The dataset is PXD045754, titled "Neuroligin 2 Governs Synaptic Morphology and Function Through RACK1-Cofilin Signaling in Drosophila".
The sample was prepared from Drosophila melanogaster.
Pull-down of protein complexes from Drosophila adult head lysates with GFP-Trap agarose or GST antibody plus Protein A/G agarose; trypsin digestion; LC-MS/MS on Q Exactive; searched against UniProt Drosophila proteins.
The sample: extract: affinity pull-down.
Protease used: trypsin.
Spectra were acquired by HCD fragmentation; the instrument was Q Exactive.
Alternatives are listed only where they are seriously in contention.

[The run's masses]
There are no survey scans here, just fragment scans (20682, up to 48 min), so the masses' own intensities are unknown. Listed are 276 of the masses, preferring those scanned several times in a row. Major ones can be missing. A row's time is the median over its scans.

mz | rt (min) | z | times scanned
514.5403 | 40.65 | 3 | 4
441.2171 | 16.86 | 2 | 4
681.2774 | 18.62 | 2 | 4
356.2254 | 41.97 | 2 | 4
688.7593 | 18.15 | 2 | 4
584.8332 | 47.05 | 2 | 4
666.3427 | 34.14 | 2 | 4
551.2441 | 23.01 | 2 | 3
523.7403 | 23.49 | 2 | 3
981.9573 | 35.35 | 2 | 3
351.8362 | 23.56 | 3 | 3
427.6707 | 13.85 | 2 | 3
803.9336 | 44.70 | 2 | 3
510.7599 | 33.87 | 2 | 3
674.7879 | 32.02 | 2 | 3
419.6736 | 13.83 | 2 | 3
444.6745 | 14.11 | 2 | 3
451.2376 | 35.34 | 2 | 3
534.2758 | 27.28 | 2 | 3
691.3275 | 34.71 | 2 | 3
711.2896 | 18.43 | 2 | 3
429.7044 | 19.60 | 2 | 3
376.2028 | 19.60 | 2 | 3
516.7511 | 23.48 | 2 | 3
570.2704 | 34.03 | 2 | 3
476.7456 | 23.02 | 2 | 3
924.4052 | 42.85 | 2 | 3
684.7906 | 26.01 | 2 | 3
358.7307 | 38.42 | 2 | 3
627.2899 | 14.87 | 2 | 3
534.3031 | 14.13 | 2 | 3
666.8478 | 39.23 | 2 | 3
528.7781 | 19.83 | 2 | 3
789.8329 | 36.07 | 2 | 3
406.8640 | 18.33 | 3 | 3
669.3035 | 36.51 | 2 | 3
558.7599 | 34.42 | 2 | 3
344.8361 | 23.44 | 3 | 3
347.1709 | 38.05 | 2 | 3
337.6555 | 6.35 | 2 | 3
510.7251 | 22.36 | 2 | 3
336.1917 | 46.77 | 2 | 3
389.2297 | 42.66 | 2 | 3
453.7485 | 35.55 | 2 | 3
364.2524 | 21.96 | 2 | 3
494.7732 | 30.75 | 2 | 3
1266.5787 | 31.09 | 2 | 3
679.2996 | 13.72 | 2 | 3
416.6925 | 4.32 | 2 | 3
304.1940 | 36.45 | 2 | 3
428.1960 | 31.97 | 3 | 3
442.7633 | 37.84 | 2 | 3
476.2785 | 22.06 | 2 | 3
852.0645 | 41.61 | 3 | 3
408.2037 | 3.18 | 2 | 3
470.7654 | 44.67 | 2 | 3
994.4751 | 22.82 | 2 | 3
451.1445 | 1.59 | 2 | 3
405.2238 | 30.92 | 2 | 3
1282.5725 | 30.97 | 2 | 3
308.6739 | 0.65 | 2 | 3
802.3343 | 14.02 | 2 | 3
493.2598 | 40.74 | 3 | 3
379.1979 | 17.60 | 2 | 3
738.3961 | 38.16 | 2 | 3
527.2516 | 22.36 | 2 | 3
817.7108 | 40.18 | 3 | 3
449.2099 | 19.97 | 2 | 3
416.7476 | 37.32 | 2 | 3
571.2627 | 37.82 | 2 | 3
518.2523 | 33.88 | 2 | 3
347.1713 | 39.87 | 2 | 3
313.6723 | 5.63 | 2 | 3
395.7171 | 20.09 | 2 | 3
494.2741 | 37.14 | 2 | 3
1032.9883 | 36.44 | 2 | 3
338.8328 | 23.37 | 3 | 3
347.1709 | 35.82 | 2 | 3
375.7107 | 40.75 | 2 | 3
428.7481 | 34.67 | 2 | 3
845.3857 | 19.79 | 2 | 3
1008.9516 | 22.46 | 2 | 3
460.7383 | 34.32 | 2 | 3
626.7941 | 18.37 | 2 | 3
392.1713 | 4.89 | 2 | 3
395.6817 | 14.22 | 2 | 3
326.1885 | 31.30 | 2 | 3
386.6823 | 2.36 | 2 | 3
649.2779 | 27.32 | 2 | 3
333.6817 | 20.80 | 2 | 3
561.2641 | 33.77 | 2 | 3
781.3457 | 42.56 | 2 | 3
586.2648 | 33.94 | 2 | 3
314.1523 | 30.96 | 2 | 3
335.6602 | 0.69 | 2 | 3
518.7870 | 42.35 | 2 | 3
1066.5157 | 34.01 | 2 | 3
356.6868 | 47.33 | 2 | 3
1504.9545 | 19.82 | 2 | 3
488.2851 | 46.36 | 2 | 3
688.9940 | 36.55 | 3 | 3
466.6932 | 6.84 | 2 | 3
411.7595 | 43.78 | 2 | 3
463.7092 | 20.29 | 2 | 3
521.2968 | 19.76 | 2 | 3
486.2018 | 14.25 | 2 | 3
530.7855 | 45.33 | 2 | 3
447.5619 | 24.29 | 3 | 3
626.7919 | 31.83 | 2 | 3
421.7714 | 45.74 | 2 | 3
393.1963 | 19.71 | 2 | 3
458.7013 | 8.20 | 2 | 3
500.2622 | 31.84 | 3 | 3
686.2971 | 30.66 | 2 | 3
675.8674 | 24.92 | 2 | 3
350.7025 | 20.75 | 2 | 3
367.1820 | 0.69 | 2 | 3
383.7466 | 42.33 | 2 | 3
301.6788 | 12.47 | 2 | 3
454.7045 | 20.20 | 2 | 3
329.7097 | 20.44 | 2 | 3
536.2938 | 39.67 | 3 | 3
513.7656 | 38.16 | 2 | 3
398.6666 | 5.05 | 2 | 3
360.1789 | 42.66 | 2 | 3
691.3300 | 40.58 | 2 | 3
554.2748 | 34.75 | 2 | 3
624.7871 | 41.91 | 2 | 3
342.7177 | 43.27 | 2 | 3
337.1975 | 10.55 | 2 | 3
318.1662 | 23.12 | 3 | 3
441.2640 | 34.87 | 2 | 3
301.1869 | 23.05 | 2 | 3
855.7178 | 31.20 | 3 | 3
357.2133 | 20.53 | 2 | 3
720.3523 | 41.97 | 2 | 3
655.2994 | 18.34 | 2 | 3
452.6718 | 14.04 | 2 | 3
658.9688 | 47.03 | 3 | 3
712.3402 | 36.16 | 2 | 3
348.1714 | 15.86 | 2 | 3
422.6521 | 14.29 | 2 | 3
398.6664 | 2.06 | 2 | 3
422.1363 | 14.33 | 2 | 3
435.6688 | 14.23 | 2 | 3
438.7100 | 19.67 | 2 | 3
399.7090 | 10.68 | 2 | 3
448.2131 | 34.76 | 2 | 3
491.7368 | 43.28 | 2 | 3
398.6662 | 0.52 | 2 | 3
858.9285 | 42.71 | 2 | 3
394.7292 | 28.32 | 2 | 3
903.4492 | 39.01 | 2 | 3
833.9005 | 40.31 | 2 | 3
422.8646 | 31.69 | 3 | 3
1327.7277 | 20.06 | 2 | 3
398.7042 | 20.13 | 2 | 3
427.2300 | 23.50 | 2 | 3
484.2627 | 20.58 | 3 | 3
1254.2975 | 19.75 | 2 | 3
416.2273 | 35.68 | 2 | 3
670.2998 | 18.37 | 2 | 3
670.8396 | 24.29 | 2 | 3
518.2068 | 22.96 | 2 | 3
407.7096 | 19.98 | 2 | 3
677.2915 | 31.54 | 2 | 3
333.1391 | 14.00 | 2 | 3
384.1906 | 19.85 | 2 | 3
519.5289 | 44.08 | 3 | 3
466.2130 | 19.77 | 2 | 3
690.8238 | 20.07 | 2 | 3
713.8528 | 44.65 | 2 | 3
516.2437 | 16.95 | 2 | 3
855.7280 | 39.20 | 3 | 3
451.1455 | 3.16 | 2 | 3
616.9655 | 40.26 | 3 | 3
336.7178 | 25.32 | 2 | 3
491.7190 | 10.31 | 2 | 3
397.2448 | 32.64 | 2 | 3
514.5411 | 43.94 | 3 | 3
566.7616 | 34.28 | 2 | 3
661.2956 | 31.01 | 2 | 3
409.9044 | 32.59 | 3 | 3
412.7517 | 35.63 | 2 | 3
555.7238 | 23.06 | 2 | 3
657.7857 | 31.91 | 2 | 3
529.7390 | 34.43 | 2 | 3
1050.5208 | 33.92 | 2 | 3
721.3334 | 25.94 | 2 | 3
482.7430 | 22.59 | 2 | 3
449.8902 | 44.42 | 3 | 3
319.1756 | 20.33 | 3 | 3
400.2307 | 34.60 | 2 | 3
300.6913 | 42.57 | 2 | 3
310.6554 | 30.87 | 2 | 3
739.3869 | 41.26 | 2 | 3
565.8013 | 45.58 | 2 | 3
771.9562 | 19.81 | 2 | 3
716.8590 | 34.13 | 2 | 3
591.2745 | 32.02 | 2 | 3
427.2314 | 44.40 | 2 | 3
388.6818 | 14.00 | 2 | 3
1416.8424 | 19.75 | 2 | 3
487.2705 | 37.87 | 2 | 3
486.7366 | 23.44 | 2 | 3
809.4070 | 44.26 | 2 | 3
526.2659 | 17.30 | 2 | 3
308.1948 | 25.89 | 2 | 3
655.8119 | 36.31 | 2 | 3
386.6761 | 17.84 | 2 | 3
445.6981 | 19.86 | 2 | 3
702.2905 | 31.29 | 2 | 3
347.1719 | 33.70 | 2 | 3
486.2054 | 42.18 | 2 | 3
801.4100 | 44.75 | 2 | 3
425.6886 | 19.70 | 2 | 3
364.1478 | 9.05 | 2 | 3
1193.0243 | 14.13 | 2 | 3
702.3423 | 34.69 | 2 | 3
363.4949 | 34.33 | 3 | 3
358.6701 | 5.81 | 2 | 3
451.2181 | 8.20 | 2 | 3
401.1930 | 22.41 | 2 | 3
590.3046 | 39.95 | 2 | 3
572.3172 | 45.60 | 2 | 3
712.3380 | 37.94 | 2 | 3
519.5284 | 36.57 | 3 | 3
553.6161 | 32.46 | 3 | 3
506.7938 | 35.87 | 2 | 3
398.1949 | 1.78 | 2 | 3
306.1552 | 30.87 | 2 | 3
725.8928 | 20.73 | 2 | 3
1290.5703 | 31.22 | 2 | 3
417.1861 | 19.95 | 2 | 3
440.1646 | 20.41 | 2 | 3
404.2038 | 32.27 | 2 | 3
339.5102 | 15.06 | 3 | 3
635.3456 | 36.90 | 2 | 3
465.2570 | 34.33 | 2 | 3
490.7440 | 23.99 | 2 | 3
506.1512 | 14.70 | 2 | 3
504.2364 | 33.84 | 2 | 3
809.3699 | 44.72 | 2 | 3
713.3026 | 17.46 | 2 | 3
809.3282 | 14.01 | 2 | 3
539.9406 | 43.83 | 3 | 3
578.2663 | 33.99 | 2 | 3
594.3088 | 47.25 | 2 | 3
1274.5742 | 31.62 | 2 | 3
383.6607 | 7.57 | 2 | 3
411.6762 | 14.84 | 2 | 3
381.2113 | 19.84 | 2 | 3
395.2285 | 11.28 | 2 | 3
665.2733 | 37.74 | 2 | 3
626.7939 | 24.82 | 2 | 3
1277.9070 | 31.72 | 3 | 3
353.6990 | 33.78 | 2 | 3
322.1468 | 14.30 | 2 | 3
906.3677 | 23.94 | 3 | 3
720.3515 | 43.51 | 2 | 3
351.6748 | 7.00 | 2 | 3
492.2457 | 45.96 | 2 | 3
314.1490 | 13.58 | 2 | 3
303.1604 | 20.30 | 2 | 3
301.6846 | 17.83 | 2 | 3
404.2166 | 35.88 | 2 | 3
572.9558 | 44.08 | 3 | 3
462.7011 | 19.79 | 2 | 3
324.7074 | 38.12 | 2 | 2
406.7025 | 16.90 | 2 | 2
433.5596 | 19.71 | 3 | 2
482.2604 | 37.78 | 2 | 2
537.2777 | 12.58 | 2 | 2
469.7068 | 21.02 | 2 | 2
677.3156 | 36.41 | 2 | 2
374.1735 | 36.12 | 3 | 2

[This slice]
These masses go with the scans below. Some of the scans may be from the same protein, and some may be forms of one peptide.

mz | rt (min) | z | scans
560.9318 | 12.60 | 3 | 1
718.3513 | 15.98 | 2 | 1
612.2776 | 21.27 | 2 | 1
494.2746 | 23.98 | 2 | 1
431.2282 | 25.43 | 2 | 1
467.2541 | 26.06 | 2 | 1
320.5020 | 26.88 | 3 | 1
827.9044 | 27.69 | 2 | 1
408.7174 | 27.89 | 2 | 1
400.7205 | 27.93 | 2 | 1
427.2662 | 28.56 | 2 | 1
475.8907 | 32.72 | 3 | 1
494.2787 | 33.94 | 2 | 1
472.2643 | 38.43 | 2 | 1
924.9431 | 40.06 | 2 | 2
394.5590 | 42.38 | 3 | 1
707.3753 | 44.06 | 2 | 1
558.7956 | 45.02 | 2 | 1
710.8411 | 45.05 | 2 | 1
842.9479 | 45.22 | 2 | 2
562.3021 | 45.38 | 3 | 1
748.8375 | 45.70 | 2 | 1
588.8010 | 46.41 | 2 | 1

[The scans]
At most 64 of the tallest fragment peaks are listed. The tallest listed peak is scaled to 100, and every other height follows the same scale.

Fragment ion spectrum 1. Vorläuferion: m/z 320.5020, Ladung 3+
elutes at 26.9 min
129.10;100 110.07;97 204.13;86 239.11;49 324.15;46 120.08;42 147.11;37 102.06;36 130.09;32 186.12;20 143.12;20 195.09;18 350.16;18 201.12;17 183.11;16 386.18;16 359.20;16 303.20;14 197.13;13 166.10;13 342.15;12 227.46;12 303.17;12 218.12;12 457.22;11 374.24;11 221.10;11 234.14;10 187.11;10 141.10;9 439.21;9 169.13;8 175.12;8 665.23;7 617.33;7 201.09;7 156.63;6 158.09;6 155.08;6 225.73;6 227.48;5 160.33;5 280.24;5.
Peptide: HTFAEAVGK
Assignment confidence: 0.99
Source protein: Isocitric dehydrogenase subunit beta (Idh3b, Q9VD58)
What each peak is: 129.10 = y1-18; 110.07 = immonium H; 204.13 = y2; 239.11 = b2; 120.08 = immonium F; 147.11 = y1; 102.06 = immonium E; 130.09 = y1-17; 186.12 = y2-18; 386.18 = b3; 303.20 = y3; 457.22 = b4; 374.24 = y4; 221.10 = b2-18; 187.11 = y2-17; 439.21 = b4-18; 201.09 = internal-AE

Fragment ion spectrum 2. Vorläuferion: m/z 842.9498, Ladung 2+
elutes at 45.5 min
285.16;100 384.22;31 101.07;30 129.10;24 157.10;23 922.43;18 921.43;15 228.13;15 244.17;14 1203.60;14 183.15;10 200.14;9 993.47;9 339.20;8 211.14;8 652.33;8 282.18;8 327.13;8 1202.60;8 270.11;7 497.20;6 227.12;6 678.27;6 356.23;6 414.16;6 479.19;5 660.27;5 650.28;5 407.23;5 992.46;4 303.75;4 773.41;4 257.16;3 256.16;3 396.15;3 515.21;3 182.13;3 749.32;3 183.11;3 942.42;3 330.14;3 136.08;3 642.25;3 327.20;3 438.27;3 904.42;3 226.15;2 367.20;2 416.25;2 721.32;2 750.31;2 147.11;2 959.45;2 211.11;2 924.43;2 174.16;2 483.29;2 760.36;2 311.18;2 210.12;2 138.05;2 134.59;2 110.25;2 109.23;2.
Peptide: GVQVVPIAPGDGSTYPK
Assignment confidence: 0.99
Source protein: Peptidyl-prolyl cis-trans isomerase Fkbp12 (Fkbp12, P48375)
What each peak is: 285.16 = b3; 384.22 = b4; 101.07 = immonium Q; 129.10 = a2; 157.10 = b2; 922.43 = y9 isotope; 921.43 = y9; 228.13 = internal-VQ; 244.17 = y2; 183.15 = internal-PI-28; 200.14 = internal-VQ-28; 339.20 = internal-IAPG; 211.14 = internal-PI; 652.33 = y6; 282.18 = internal-PIA; 327.13 = internal-PGDG; 1202.60 = y12; 270.11 = internal-PGD; 356.23 = a4; 414.16 = internal-PGDGS; 407.23 = y3; 992.46 = y10; 257.16 = a3; 515.21 = internal-PGDGST; 136.08 = immonium Y; 327.20 = internal-VQV; 226.15 = y2-18; 147.11 = y1; 483.29 = b5

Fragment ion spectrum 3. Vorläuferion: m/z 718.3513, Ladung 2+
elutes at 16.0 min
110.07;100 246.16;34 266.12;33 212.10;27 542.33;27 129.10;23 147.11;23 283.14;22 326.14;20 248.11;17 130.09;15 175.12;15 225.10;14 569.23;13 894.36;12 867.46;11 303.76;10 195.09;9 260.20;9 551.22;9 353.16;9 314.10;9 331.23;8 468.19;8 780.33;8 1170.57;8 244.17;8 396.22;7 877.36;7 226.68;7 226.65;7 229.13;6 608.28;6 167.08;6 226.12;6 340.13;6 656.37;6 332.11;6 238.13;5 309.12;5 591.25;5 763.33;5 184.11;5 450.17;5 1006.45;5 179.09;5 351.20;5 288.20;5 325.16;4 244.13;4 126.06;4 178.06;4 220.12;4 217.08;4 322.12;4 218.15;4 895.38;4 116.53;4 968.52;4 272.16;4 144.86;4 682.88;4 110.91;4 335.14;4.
Peptide: AGHSDTPNNPNALK
Assignment confidence: 0.99
Source protein: Fasciclin-1 (Fas1, P10674)
What each peak is: 110.07 = immonium H; 266.12 = b3; 212.10 = internal-PN; 542.33 = y5; 129.10 = y1-18; 147.11 = y1; 283.14 = internal-PNA; 326.14 = internal-PNN; 248.11 = b3-18; 130.09 = y1-17; 225.10 = internal-HS; 569.23 = b6; 894.36 = b9; 867.46 = y8; 195.09 = internal-GH; 260.20 = y2; 551.22 = b6-18; 353.16 = b4; 331.23 = y3; 468.19 = b5; 780.33 = b8; 1170.57 = y11; 396.22 = internal-PNAL; 608.28 = internal-PNNPNA; 340.13 = internal-HSD; 656.37 = y6; 238.13 = a3; 184.11 = internal-PN-28; 450.17 = b5-18; 325.16 = a4; 217.08 = internal-DT; 968.52 = y9; 335.14 = b4-18

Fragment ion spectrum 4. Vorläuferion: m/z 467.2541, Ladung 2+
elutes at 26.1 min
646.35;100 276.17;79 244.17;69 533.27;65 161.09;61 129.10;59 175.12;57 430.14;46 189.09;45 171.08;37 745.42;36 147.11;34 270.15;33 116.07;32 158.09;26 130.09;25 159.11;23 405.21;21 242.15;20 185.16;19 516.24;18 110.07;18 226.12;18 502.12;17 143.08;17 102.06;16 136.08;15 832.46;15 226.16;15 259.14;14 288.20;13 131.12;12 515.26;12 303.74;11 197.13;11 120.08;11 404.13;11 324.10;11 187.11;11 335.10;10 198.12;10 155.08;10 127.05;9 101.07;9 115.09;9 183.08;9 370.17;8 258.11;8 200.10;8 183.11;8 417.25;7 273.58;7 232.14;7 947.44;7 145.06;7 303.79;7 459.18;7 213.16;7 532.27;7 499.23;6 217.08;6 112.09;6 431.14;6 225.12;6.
Peptide: TSVLQETR
Assignment confidence: 0.99
Source protein: Coatomer subunit gamma (gammaCOP, Q8I0G5)
What each peak is: 646.35 = y5; 276.17 = y2; 533.27 = y4; 161.09 = a2; 175.12 = y1; 189.09 = b2; 171.08 = b2-18; 745.42 = y6; 270.15 = b3-18; 158.09 = y1-17; 159.11 = internal-SV-28; 405.21 = y3; 242.15 = internal-LQ; 185.16 = internal-VL-28; 516.24 = y4-17; 102.06 = immonium E; 832.46 = y7; 259.14 = y2-17; 515.26 = y4-18; 187.11 = internal-SV; 101.07 = immonium Q; 258.11 = internal-QE; 213.16 = internal-VL; 112.09 = immonium R-17

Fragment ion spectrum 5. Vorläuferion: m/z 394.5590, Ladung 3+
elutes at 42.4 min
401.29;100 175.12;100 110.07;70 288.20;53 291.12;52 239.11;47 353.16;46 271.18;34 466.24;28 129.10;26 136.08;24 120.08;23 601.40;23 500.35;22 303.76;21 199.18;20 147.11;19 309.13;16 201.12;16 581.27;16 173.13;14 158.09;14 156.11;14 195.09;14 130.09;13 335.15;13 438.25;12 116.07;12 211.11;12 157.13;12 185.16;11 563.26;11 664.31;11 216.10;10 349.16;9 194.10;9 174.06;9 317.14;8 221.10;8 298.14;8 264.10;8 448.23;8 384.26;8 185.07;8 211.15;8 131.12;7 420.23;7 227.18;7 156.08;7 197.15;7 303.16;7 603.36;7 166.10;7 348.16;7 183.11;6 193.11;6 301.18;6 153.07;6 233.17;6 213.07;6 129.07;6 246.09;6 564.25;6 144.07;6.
Peptide: HTNIDTVIIR
Assignment confidence: 0.99
Source protein: Isocitric dehydrogenase subunit beta (Idh3b, Q9VD58)
What each peak is: 401.29 = y3; 175.12 = y1; 110.07 = immonium H; 288.20 = y2; 239.11 = b2; 353.16 = b3; 271.18 = y2-17; 466.24 = b4; 601.40 = y5; 500.35 = y4; 199.18 = internal-II-28; 201.12 = internal-TV; 581.27 = b5; 173.13 = internal-TV-28; 158.09 = y1-17; 335.15 = b3-18; 438.25 = a4; 563.26 = b5-18; 664.31 = b6-18; 216.10 = internal-TN; 221.10 = b2-18; 448.23 = b4-18; 384.26 = y3-17; 227.18 = internal-II; 183.11 = internal-TV-18

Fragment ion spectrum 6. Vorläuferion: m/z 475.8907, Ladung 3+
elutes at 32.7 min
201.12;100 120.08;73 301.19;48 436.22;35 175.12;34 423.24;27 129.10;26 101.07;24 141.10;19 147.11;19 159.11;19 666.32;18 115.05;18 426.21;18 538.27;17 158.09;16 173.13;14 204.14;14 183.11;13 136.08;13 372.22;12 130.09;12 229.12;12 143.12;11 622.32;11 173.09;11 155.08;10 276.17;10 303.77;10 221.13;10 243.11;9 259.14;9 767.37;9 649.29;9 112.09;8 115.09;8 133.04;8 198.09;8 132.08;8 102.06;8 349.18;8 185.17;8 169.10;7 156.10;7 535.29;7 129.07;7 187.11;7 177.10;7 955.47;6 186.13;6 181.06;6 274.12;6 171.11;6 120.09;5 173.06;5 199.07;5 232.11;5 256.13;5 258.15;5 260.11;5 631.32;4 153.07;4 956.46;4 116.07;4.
Peptide: DLGGQSTTQDFTR
Assignment confidence: 0.99
Source protein: Isocitric dehydrogenase subunit beta (Idh3b, Q9VD58)
What each peak is: 201.12 = a2; 120.08 = immonium F; 175.12 = y1; 423.24 = y3; 101.07 = immonium Q; 666.32 = y5; 538.27 = y4; 158.09 = y1-17; 229.12 = b2; 276.17 = y2; 243.11 = internal-GGQ; 259.14 = y2-17; 767.37 = y6; 649.29 = y5-17; 112.09 = immonium R-17; 955.47 = y8; 258.15 = a3

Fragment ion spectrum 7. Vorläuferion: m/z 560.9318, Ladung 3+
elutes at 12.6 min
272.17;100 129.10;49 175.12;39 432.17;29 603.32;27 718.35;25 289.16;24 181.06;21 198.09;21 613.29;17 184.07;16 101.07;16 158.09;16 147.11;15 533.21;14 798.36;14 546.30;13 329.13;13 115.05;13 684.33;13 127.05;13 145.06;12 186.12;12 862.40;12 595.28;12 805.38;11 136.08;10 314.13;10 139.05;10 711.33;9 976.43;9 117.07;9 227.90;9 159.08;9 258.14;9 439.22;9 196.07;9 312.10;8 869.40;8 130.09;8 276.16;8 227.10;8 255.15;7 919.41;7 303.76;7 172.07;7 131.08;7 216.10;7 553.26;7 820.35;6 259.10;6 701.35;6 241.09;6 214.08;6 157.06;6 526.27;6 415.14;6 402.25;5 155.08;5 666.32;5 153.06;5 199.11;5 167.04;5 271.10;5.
Peptide: GGGKPESAQASGTNYEK
Assignment confidence: 0.99
Source protein: Alanine--tRNA ligase, cytoplasmic (AlaRS, Q9VLM8)
What each peak is: 129.10 = y1-18; 613.29 = b7; 101.07 = immonium Q; 147.11 = y1; 798.36 = y7; 115.05 = b2; 684.33 = b8; 595.28 = b7-18; 136.08 = immonium Y; 711.33 = y6; 258.14 = y2-18; 439.22 = y3; 869.40 = y8; 130.09 = y1-17; 276.16 = y2; 172.07 = b3; 553.26 = y4; 526.27 = b6; 666.32 = b8-18

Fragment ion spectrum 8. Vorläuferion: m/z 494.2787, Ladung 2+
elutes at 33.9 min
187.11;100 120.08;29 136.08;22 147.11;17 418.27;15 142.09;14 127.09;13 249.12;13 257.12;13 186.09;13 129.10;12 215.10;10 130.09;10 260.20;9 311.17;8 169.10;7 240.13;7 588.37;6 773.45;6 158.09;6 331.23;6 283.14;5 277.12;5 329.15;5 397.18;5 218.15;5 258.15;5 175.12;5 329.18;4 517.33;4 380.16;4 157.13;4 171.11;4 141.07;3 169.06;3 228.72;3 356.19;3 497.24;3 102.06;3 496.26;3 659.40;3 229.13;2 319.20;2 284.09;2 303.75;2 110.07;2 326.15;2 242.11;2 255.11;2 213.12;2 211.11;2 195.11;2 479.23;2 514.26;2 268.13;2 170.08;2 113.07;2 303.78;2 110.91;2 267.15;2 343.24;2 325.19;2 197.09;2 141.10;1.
Peptide: DVNAAVSAIK
Assignment confidence: 0.99
Source protein: Tubulin alpha-4 chain (alphaTub67C, P06606)
What each peak is: 187.11 = a2; 147.11 = y1; 418.27 = y4; 257.12 = internal-NAA; 186.09 = internal-NA; 129.10 = y1-18; 215.10 = b2; 130.09 = y1-17; 260.20 = y2; 240.13 = internal-AVS-18; 588.37 = y6; 773.45 = y8; 158.09 = internal-NA-28; 331.23 = y3; 329.15 = b3; 258.15 = internal-AVS; 329.18 = internal-AAVS; 517.33 = y5; 171.11 = internal-AV; 356.19 = internal-VNAA; 659.40 = y7; 197.09 = b2-18

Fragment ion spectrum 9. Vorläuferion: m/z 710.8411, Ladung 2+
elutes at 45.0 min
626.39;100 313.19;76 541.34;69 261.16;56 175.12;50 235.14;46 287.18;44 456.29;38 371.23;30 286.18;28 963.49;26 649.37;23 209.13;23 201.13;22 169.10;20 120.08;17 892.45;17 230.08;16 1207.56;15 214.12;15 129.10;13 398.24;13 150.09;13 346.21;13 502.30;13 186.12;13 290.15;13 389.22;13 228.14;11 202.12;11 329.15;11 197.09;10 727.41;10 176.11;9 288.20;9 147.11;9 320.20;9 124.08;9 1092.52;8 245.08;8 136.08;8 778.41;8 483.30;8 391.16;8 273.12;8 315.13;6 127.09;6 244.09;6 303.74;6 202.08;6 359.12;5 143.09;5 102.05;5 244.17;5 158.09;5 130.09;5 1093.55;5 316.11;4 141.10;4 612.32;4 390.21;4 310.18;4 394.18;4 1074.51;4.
Peptide: VNDEANEFLVDR
Assignment confidence: 0.99
Source protein: Alanine--tRNA ligase, cytoplasmic (AlaRS, Q9VLM8)
What each peak is: 175.12 = y1; 963.49 = y8; 649.37 = y5; 120.08 = immonium F; 892.45 = y7; 1207.56 = y10; 214.12 = b2; 502.30 = y4; 186.12 = a2; 290.15 = y2; 389.22 = y3; 329.15 = b3; 197.09 = b2-17; 1092.52 = y9; 778.41 = y6; 391.16 = internal-NEF; 273.12 = y2-17; 315.13 = internal-EAN; 359.12 = internal-NDE; 102.05 = immonium E; 158.09 = y1-17; 316.11 = internal-DEA

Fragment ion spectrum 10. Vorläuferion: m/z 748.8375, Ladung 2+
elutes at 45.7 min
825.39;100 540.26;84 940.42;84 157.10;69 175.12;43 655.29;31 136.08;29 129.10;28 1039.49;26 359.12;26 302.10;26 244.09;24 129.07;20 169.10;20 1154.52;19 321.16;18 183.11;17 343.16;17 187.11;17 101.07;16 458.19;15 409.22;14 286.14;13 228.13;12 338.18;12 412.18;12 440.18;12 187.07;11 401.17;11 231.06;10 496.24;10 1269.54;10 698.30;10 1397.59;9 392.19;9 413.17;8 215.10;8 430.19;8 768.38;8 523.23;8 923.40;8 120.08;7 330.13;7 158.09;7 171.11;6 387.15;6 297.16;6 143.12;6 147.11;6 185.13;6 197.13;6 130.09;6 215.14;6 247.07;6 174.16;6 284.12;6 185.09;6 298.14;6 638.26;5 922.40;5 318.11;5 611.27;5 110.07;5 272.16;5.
Peptide: VGADDVDGIDMAYR
Assignment confidence: 0.99
Source protein: Alanine--tRNA ligase, cytoplasmic (AlaRS, Q9VLM8)
What each peak is: 825.39 = y7; 540.26 = y4; 940.42 = y8; 157.10 = b2; 175.12 = y1; 655.29 = y5; 136.08 = immonium Y; 129.10 = a2; 1039.49 = y9; 359.12 = internal-GADD; 302.10 = internal-ADD; 244.09 = internal-GAD; 129.07 = internal-GA; 1154.52 = y10; 321.16 = y2-17; 343.16 = b4; 187.11 = internal-DV-28; 101.07 = internal-GA-28; 458.19 = b5; 409.22 = y3; 286.14 = internal-DGI; 228.13 = b3; 338.18 = y2; 440.18 = b5-18; 187.07 = internal-AD; 401.17 = internal-ADDV; 231.06 = internal-DD; 1269.54 = y11; 1397.59 = y13; 392.19 = y3-17; 215.10 = internal-DV; 430.19 = a5; 768.38 = y6; 523.23 = y4-17; 923.40 = y8-17; 330.13 = internal-DDV; 158.09 = y1-17; 171.11 = internal-GI; 387.15 = internal-DVDG; 143.12 = internal-GI-28; 247.07 = internal-DM; 638.26 = y5-17; 922.40 = y8-18; 318.11 = internal-DMA

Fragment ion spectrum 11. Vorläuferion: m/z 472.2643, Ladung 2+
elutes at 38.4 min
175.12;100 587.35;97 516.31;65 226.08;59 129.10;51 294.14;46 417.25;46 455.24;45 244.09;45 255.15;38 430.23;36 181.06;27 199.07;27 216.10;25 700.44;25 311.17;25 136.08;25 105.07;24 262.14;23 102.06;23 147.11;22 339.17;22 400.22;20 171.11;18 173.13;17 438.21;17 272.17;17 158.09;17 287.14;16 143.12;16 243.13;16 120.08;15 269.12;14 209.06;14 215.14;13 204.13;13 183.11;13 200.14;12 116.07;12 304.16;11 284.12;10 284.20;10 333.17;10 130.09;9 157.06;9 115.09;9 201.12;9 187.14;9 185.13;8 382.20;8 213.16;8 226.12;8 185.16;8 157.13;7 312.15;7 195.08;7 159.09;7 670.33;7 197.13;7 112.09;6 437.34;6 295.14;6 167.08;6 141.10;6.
Peptide: ENIAVLER
Assignment confidence: 0.99
Source protein: Tubulin alpha-4 chain (alphaTub67C, P06606)
What each peak is: 175.12 = y1; 587.35 = y5; 516.31 = y4; 226.08 = b2-18; 417.25 = y3; 244.09 = b2; 216.10 = a2; 700.44 = y6; 102.06 = a1; 339.17 = b3-18; 400.22 = y3-17; 171.11 = internal-AV; 158.09 = y1-17; 287.14 = y2-17; 143.12 = internal-AV-28; 243.13 = internal-LE; 215.14 = internal-LE-28; 304.16 = y2; 284.20 = internal-IAV; 185.13 = internal-IA; 213.16 = internal-VL; 185.16 = internal-VL-28; 157.13 = internal-IA-28; 112.09 = immonium R-17

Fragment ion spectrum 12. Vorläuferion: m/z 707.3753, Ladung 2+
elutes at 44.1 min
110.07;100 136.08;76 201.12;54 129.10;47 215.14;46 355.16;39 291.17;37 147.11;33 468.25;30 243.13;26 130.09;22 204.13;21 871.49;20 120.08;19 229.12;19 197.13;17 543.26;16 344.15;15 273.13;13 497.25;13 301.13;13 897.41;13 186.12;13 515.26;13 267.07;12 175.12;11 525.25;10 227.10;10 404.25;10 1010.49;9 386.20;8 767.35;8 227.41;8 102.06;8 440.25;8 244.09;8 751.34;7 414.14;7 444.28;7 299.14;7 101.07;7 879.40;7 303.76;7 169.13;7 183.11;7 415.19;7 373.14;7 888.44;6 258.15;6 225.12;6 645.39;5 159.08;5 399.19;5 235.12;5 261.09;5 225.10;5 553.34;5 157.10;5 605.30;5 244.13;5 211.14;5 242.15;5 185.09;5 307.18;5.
Peptide: ELYHPEQLISGK
Assignment confidence: 0.99
Source protein: Tubulin alpha-4 chain (alphaTub67C, P06606)
What each peak is: 110.07 = immonium H; 136.08 = immonium Y; 201.12 = internal-IS; 129.10 = y1-18; 215.14 = a2; 355.16 = internal-PEQ; 291.17 = y3; 147.11 = y1; 468.25 = internal-PEQL; 243.13 = b2; 130.09 = y1-17; 204.13 = y2; 871.49 = y8; 543.26 = b4; 301.13 = internal-YH; 897.41 = b7; 186.12 = y2-18; 515.26 = a4; 525.25 = b4-18; 227.10 = internal-PE; 404.25 = y4; 1010.49 = b8; 102.06 = a1; 751.34 = b6-18; 101.07 = immonium Q; 879.40 = b7-18; 183.11 = internal-IS-18; 258.15 = internal-ISG; 225.12 = b2-18; 645.39 = y6; 235.12 = internal-HP; 242.15 = internal-QL

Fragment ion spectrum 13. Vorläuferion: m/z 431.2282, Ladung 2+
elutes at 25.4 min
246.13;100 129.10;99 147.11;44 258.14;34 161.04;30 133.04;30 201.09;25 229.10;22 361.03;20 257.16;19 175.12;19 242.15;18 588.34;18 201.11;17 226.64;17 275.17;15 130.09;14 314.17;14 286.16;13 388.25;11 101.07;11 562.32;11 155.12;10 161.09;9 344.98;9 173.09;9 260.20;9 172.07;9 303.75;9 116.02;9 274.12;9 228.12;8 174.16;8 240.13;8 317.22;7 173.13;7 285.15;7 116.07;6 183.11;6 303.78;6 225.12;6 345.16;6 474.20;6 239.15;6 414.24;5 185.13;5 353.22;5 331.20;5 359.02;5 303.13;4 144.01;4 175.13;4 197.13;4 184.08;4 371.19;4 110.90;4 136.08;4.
Peptide: C(+57.02)IAEIQK
Assignment confidence: 0.98
Source protein: Proteasome subunit beta (Prosbeta4, Q9VJJ0)
What each peak is: 246.13 = a2; 129.10 = y1-18; 147.11 = y1; 258.14 = y2-17; 133.04 = a1; 257.16 = y2-18; 588.34 = y5; 275.17 = y2; 130.09 = y1-17; 314.17 = internal-IAE; 388.25 = y3; 101.07 = immonium Q; 274.12 = b2; 345.16 = b3; 474.20 = b4; 371.19 = internal-EIQ

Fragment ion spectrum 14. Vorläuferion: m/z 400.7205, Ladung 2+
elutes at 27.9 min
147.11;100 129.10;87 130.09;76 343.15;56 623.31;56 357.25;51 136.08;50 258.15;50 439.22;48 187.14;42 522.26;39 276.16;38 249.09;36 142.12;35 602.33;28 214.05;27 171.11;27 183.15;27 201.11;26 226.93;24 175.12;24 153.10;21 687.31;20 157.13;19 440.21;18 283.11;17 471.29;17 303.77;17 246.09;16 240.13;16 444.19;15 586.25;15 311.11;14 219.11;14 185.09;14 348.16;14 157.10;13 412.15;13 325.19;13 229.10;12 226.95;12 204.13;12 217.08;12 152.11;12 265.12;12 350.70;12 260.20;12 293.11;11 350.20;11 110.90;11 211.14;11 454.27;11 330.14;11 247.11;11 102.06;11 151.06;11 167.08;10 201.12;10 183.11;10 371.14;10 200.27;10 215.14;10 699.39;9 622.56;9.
Peptide: TPMNPIK
Assignment confidence: 0.99
Source protein: Inorganic pyrophosphatase (Nurf-38, O77460)
What each peak is: 147.11 = y1; 129.10 = y1-18; 130.09 = y1-17; 343.15 = internal-PMN; 357.25 = y3; 602.33 = y5; 171.11 = a2; 471.29 = y4; 444.19 = b4; 325.19 = internal-NPI; 260.20 = y2; 350.20 = y6(2+); 454.27 = y4-17; 699.39 = y6

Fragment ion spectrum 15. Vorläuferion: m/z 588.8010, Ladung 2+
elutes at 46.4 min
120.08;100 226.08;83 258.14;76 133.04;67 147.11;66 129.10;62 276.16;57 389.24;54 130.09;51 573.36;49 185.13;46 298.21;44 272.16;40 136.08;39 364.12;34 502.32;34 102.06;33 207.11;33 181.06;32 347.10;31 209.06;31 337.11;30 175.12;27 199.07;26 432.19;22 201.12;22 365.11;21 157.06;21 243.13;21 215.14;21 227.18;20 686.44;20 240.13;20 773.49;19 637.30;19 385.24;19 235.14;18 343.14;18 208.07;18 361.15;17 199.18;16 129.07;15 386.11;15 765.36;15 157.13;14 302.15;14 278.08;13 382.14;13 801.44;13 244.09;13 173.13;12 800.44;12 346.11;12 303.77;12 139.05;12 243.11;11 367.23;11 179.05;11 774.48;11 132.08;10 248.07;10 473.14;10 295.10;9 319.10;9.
Peptide: ENC(+57.02)SLALLEK
Assignment confidence: 0.99
Source protein: Coatomer subunit gamma (gammaCOP, Q8I0G5)
What each peak is: 226.08 = b2-18; 258.14 = y2-18; 133.04 = immonium C(cam); 147.11 = y1; 129.10 = y1-18; 276.16 = y2; 389.24 = y3; 130.09 = y1-17; 573.36 = y5; 298.21 = internal-LAL; 272.16 = internal-SLA; 502.32 = y4; 102.06 = a1; 432.19 = internal-C(+57.02)SLA; 686.44 = y6; 385.24 = internal-SLAL; 343.14 = internal-C(+57.02)SL-18; 361.15 = internal-C(+57.02)SL; 386.11 = b3-18; 244.09 = b2; 473.14 = b4-18

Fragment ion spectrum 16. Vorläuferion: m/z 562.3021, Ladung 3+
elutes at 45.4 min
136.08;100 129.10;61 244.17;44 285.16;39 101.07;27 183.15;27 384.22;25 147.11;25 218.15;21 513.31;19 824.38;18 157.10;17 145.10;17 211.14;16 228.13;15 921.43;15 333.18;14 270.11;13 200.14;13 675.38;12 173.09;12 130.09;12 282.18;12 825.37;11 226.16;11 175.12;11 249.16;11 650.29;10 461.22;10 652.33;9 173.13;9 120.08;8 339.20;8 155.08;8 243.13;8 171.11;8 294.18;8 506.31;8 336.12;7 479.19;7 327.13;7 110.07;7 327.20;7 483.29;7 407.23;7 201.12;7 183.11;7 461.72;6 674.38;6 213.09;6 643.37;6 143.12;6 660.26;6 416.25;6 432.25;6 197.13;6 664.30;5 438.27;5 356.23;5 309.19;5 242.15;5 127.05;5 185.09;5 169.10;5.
Same neutral mass as scan 2, in a different charge state and at about the same time. Recurring here: that scan's b3, b4, b5, y1, y2, y3, y6 and y9.
Peptide: GVQVVPIAPGDGSTYPK
Assignment confidence: 0.99
Source protein: Peptidyl-prolyl cis-trans isomerase Fkbp12 (Fkbp12, P48375)
What each peak is: 136.08 = immonium Y; 129.10 = a2; 244.17 = y2; 285.16 = b3; 101.07 = immonium Q; 183.15 = internal-PI-28; 384.22 = b4; 147.11 = y1; 824.38 = y8; 157.10 = b2; 211.14 = internal-PI; 228.13 = internal-VQ; 921.43 = y9; 270.11 = internal-PGD; 200.14 = internal-VQ-28; 130.09 = y1-17; 282.18 = internal-PIA; 226.16 = y2-18; 461.22 = y9(2+); 652.33 = y6; 339.20 = internal-IAPG; 155.08 = internal-PG; 327.13 = internal-PGDG; 327.20 = internal-VQV; 483.29 = b5; 407.23 = y3; 197.13 = internal-VP; 356.23 = a4; 169.10 = internal-AP

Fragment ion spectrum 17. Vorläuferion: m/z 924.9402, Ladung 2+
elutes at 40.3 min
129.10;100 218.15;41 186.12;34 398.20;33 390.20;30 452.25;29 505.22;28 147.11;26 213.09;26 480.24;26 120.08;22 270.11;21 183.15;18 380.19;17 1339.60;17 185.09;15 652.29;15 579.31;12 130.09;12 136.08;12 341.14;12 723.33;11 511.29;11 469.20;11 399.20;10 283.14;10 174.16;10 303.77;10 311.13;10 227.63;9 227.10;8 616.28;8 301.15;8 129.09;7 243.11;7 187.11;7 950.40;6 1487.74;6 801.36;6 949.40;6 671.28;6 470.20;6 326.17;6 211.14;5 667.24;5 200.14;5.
Peptide: IPDGKPENQFAFN(+0.98)GDAK
Assignment confidence: 0.99
Source protein: Inorganic pyrophosphatase (Nurf-38, O77460)
What each peak is: 129.10 = y1-18; 218.15 = y2; 398.20 = internal-PDGK; 390.20 = y4; 505.22 = y5; 147.11 = y1; 120.08 = immonium F; 270.11 = internal-PDG; 183.15 = a2; 652.29 = y6; 130.09 = y1-17; 341.14 = internal-PEN; 723.33 = y7; 511.29 = b5; 469.20 = internal-PENQ; 301.15 = internal-DGK; 326.17 = b3; 211.14 = b2; 200.14 = y2-18

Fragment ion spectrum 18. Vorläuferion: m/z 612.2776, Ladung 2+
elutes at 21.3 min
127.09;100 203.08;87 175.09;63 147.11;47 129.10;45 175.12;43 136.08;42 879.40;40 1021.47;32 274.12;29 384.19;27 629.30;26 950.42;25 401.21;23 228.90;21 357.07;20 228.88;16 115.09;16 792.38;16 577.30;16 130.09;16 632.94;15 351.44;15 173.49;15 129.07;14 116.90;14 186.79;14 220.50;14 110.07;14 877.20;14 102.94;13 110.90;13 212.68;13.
Peptide: AMAASYNNPER
Assignment confidence: 0.99
Source protein: UV excision repair protein RAD23 (Rad23, Q9XZE0)
What each peak is: 203.08 = b2; 175.09 = a2; 175.12 = y1; 136.08 = immonium Y; 879.40 = y7; 1021.47 = y9; 274.12 = b3; 384.19 = y3-17; 629.30 = y5; 401.21 = y3

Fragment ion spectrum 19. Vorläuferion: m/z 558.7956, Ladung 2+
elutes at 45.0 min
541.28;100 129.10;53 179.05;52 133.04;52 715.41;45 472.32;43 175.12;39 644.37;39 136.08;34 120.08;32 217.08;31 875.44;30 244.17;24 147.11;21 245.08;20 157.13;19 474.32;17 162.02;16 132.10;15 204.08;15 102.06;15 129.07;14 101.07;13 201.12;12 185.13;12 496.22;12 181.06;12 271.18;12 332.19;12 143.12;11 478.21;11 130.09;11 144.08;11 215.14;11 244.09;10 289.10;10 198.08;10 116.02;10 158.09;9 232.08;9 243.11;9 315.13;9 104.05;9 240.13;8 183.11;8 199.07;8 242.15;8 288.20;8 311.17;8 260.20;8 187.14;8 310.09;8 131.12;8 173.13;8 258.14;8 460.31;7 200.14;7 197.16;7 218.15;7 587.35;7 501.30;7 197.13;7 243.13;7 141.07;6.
Peptide: AGLC(+57.02)AGDAILR
Assignment confidence: 0.99
Source protein: 26S proteasome non-ATPase regulatory subunit 9 (CG9588, Q9VFS8)
What each peak is: 133.04 = immonium C(cam); 715.41 = y7; 472.32 = y4; 175.12 = y1; 644.37 = y6; 875.44 = y8; 129.07 = b2; 101.07 = a2; 271.18 = y2-17; 244.09 = internal-AGD; 289.10 = internal-C(+57.02)AG; 158.09 = y1-17; 315.13 = internal-AGDA; 242.15 = b3; 288.20 = y2; 587.35 = y5

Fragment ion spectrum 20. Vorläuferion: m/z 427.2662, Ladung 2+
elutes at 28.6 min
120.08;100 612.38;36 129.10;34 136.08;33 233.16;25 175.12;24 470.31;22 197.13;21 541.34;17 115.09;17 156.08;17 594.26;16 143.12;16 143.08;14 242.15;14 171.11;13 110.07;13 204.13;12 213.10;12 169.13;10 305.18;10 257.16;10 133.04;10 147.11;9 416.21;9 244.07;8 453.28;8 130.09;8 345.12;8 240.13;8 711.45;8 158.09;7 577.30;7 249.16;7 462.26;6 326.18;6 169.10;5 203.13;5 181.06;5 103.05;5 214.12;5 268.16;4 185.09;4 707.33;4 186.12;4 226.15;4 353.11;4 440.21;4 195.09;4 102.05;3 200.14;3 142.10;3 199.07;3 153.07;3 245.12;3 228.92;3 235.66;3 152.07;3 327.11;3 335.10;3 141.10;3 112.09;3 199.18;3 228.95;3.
Peptide: AAVAAPVVR
Assignment confidence: 0.99
Source protein: RE04513p (Ccp84Ag, Q8MRD2)
What each peak is: 612.38 = y6; 175.12 = y1; 470.31 = y4; 541.34 = y5; 115.09 = a2; 143.08 = b2; 242.15 = b3; 257.16 = y2-17; 453.28 = y4-17; 240.13 = internal-AAP; 711.45 = y7; 158.09 = y1-17; 268.16 = internal-APV; 235.66 = y4(2+); 112.09 = immonium R-17

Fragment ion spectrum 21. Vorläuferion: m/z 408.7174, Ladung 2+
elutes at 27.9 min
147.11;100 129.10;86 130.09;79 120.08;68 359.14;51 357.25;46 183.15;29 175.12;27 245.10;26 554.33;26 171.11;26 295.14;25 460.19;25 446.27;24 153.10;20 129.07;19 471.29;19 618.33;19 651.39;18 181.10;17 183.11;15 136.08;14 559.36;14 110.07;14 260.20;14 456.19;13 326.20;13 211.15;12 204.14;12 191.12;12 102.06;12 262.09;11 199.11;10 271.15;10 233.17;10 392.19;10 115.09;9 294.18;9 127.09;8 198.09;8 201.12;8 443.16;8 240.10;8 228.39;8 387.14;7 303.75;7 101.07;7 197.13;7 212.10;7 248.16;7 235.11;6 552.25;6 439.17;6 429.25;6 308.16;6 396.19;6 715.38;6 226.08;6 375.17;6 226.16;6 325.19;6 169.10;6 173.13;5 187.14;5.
Against scan 14, the neutral mass is about 15.99 Da heavier. Recurring here: that scan's y1, y2, y3 and y4. Shifted by that mass: that scan's b4 to 460.19, y5 to 618.33, y6 to 715.38.
Peptide: TPM(+15.99)NPIK
Assignment confidence: 0.99
Source protein: Inorganic pyrophosphatase (Nurf-38, O77460)
What each peak is: 147.11 = y1; 129.10 = y1-18; 130.09 = y1-17; 359.14 = internal-PM(+15.99)N; 357.25 = y3; 554.33 = y5-64; 171.11 = a2; 460.19 = b4; 471.29 = y4; 618.33 = y5; 651.39 = y6-64; 181.10 = b2-18; 260.20 = y2; 456.19 = internal-PM(+15.99)NP; 199.11 = b2; 443.16 = b4-17; 396.19 = b4-64; 715.38 = y6; 325.19 = internal-NPI

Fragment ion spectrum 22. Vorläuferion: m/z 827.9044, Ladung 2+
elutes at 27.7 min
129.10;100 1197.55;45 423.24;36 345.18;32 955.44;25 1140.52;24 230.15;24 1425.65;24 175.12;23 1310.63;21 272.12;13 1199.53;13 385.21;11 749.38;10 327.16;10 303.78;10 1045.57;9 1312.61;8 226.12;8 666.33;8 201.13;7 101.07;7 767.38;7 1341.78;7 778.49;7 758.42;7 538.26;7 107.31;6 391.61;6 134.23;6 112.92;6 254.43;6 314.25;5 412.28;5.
Compared with scan 6, this peptide measures about 229.14 Da heavier. Recurring here: that scan's y1, y3, y4 and y5.
Peptide: TKDLGGQSTTQDFTR
Assignment confidence: 0.99
Source protein: Isocitric dehydrogenase subunit beta (Idh3b, Q9VD58)
What each peak is: 1197.55 = y11; 423.24 = y3; 345.18 = b3; 955.44 = y8; 1140.52 = y10; 230.15 = b2; 1425.65 = y13; 175.12 = y1; 1310.63 = y12; 327.16 = b3-18; 666.33 = y5; 101.07 = immonium Q; 538.26 = y4

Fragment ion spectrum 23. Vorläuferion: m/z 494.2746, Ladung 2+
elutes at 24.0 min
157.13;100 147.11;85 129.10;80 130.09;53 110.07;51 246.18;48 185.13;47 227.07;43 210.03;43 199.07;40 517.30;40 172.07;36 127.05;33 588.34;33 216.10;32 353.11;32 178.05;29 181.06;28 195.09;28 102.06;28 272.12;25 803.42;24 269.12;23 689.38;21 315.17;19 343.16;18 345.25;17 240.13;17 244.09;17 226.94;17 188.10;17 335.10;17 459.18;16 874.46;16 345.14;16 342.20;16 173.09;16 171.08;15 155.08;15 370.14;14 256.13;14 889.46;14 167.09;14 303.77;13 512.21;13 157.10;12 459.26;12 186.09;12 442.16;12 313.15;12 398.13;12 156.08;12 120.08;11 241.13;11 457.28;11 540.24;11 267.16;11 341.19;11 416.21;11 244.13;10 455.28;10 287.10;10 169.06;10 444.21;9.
Peptide: LANTAGDVVK
Assignment confidence: 0.99
Source protein: Coatomer subunit gamma (gammaCOP, Q8I0G5)
What each peak is: 157.13 = a2; 147.11 = y1; 129.10 = y1-18; 130.09 = y1-17; 246.18 = y2; 185.13 = b2; 517.30 = y5; 588.34 = y6; 272.12 = internal-GDV; 803.42 = y8; 689.38 = y7; 343.16 = internal-AGDV; 345.25 = y3; 244.09 = internal-AGD; 874.46 = y9; 345.14 = internal-TAGD

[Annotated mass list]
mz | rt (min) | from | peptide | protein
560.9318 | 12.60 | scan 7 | GGGKPESAQASGTNYEK | AlaRS
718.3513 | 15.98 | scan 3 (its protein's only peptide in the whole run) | AGHSDTPNNPNALK | Fas1 (rests on one peptide)
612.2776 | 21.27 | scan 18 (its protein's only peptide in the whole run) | AMAASYNNPER | Rad23 (rests on one peptide)
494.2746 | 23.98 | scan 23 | LANTAGDVVK | gammaCOP
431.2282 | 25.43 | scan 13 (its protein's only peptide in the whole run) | C(+57.02)IAEIQK | Prosbeta4 (rests on one peptide)
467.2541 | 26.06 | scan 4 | TSVLQETR | gammaCOP
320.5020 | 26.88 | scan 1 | HTFAEAVGK | Idh3b
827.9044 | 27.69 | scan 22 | TKDLGGQSTTQDFTR | Idh3b
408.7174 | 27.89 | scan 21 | TPM(+15.99)NPIK | Nurf-38
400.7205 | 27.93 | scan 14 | TPMNPIK | Nurf-38
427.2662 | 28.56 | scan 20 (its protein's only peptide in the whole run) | AAVAAPVVR | Ccp84Ag (rests on one peptide)
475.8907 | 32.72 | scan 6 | DLGGQSTTQDFTR | Idh3b
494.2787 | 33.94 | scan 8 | DVNAAVSAIK | alphaTub67C
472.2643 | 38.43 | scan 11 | ENIAVLER | alphaTub67C
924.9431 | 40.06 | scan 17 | IPDGKPENQFAFN(+0.98)GDAK | Nurf-38
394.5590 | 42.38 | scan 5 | HTNIDTVIIR | Idh3b
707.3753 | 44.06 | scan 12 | ELYHPEQLISGK | alphaTub67C
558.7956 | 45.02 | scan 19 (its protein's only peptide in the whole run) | AGLC(+57.02)AGDAILR | CG9588 (rests on one peptide)
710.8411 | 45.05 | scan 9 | VNDEANEFLVDR | AlaRS
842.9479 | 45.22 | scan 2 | GVQVVPIAPGDGSTYPK | Fkbp12
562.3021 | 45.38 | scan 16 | GVQVVPIAPGDGSTYPK | Fkbp12
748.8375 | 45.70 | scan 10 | VGADDVDGIDMAYR | AlaRS
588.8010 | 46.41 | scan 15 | ENC(+57.02)SLALLEK | gammaCOP

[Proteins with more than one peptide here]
- Scans 1, 5, 6 and 22: 4 peptides of Isocitric dehydrogenase subunit beta (Idh3b, Q9VD58). These scans cover residues 144-153, 298-306 and 349-363 of its 370 residues.
- Scans 4, 15 and 23: 3 peptides of Coatomer subunit gamma (gammaCOP, Q8I0G5). These scans cover residues 30-37, 171-180 and 560-569 of its 883 residues.
- Scans 7, 9 and 10: 3 peptides of Alanine--tRNA ligase, cytoplasmic (AlaRS, Q9VLM8). These scans cover residues 282-295, 553-564 and 933-949 of its 966 residues.
- Scans 8, 11 and 12: 3 peptides of Tubulin alpha-4 chain (alphaTub67C, P06606). These scans cover residues 96-107, 338-347 and 434-441 of its 462 residues.
- Scans 14, 17 and 21: 2 peptides of Inorganic pyrophosphatase (Nurf-38, O77460). These scans cover residues 114-120 and 245-261 of its 338 residues.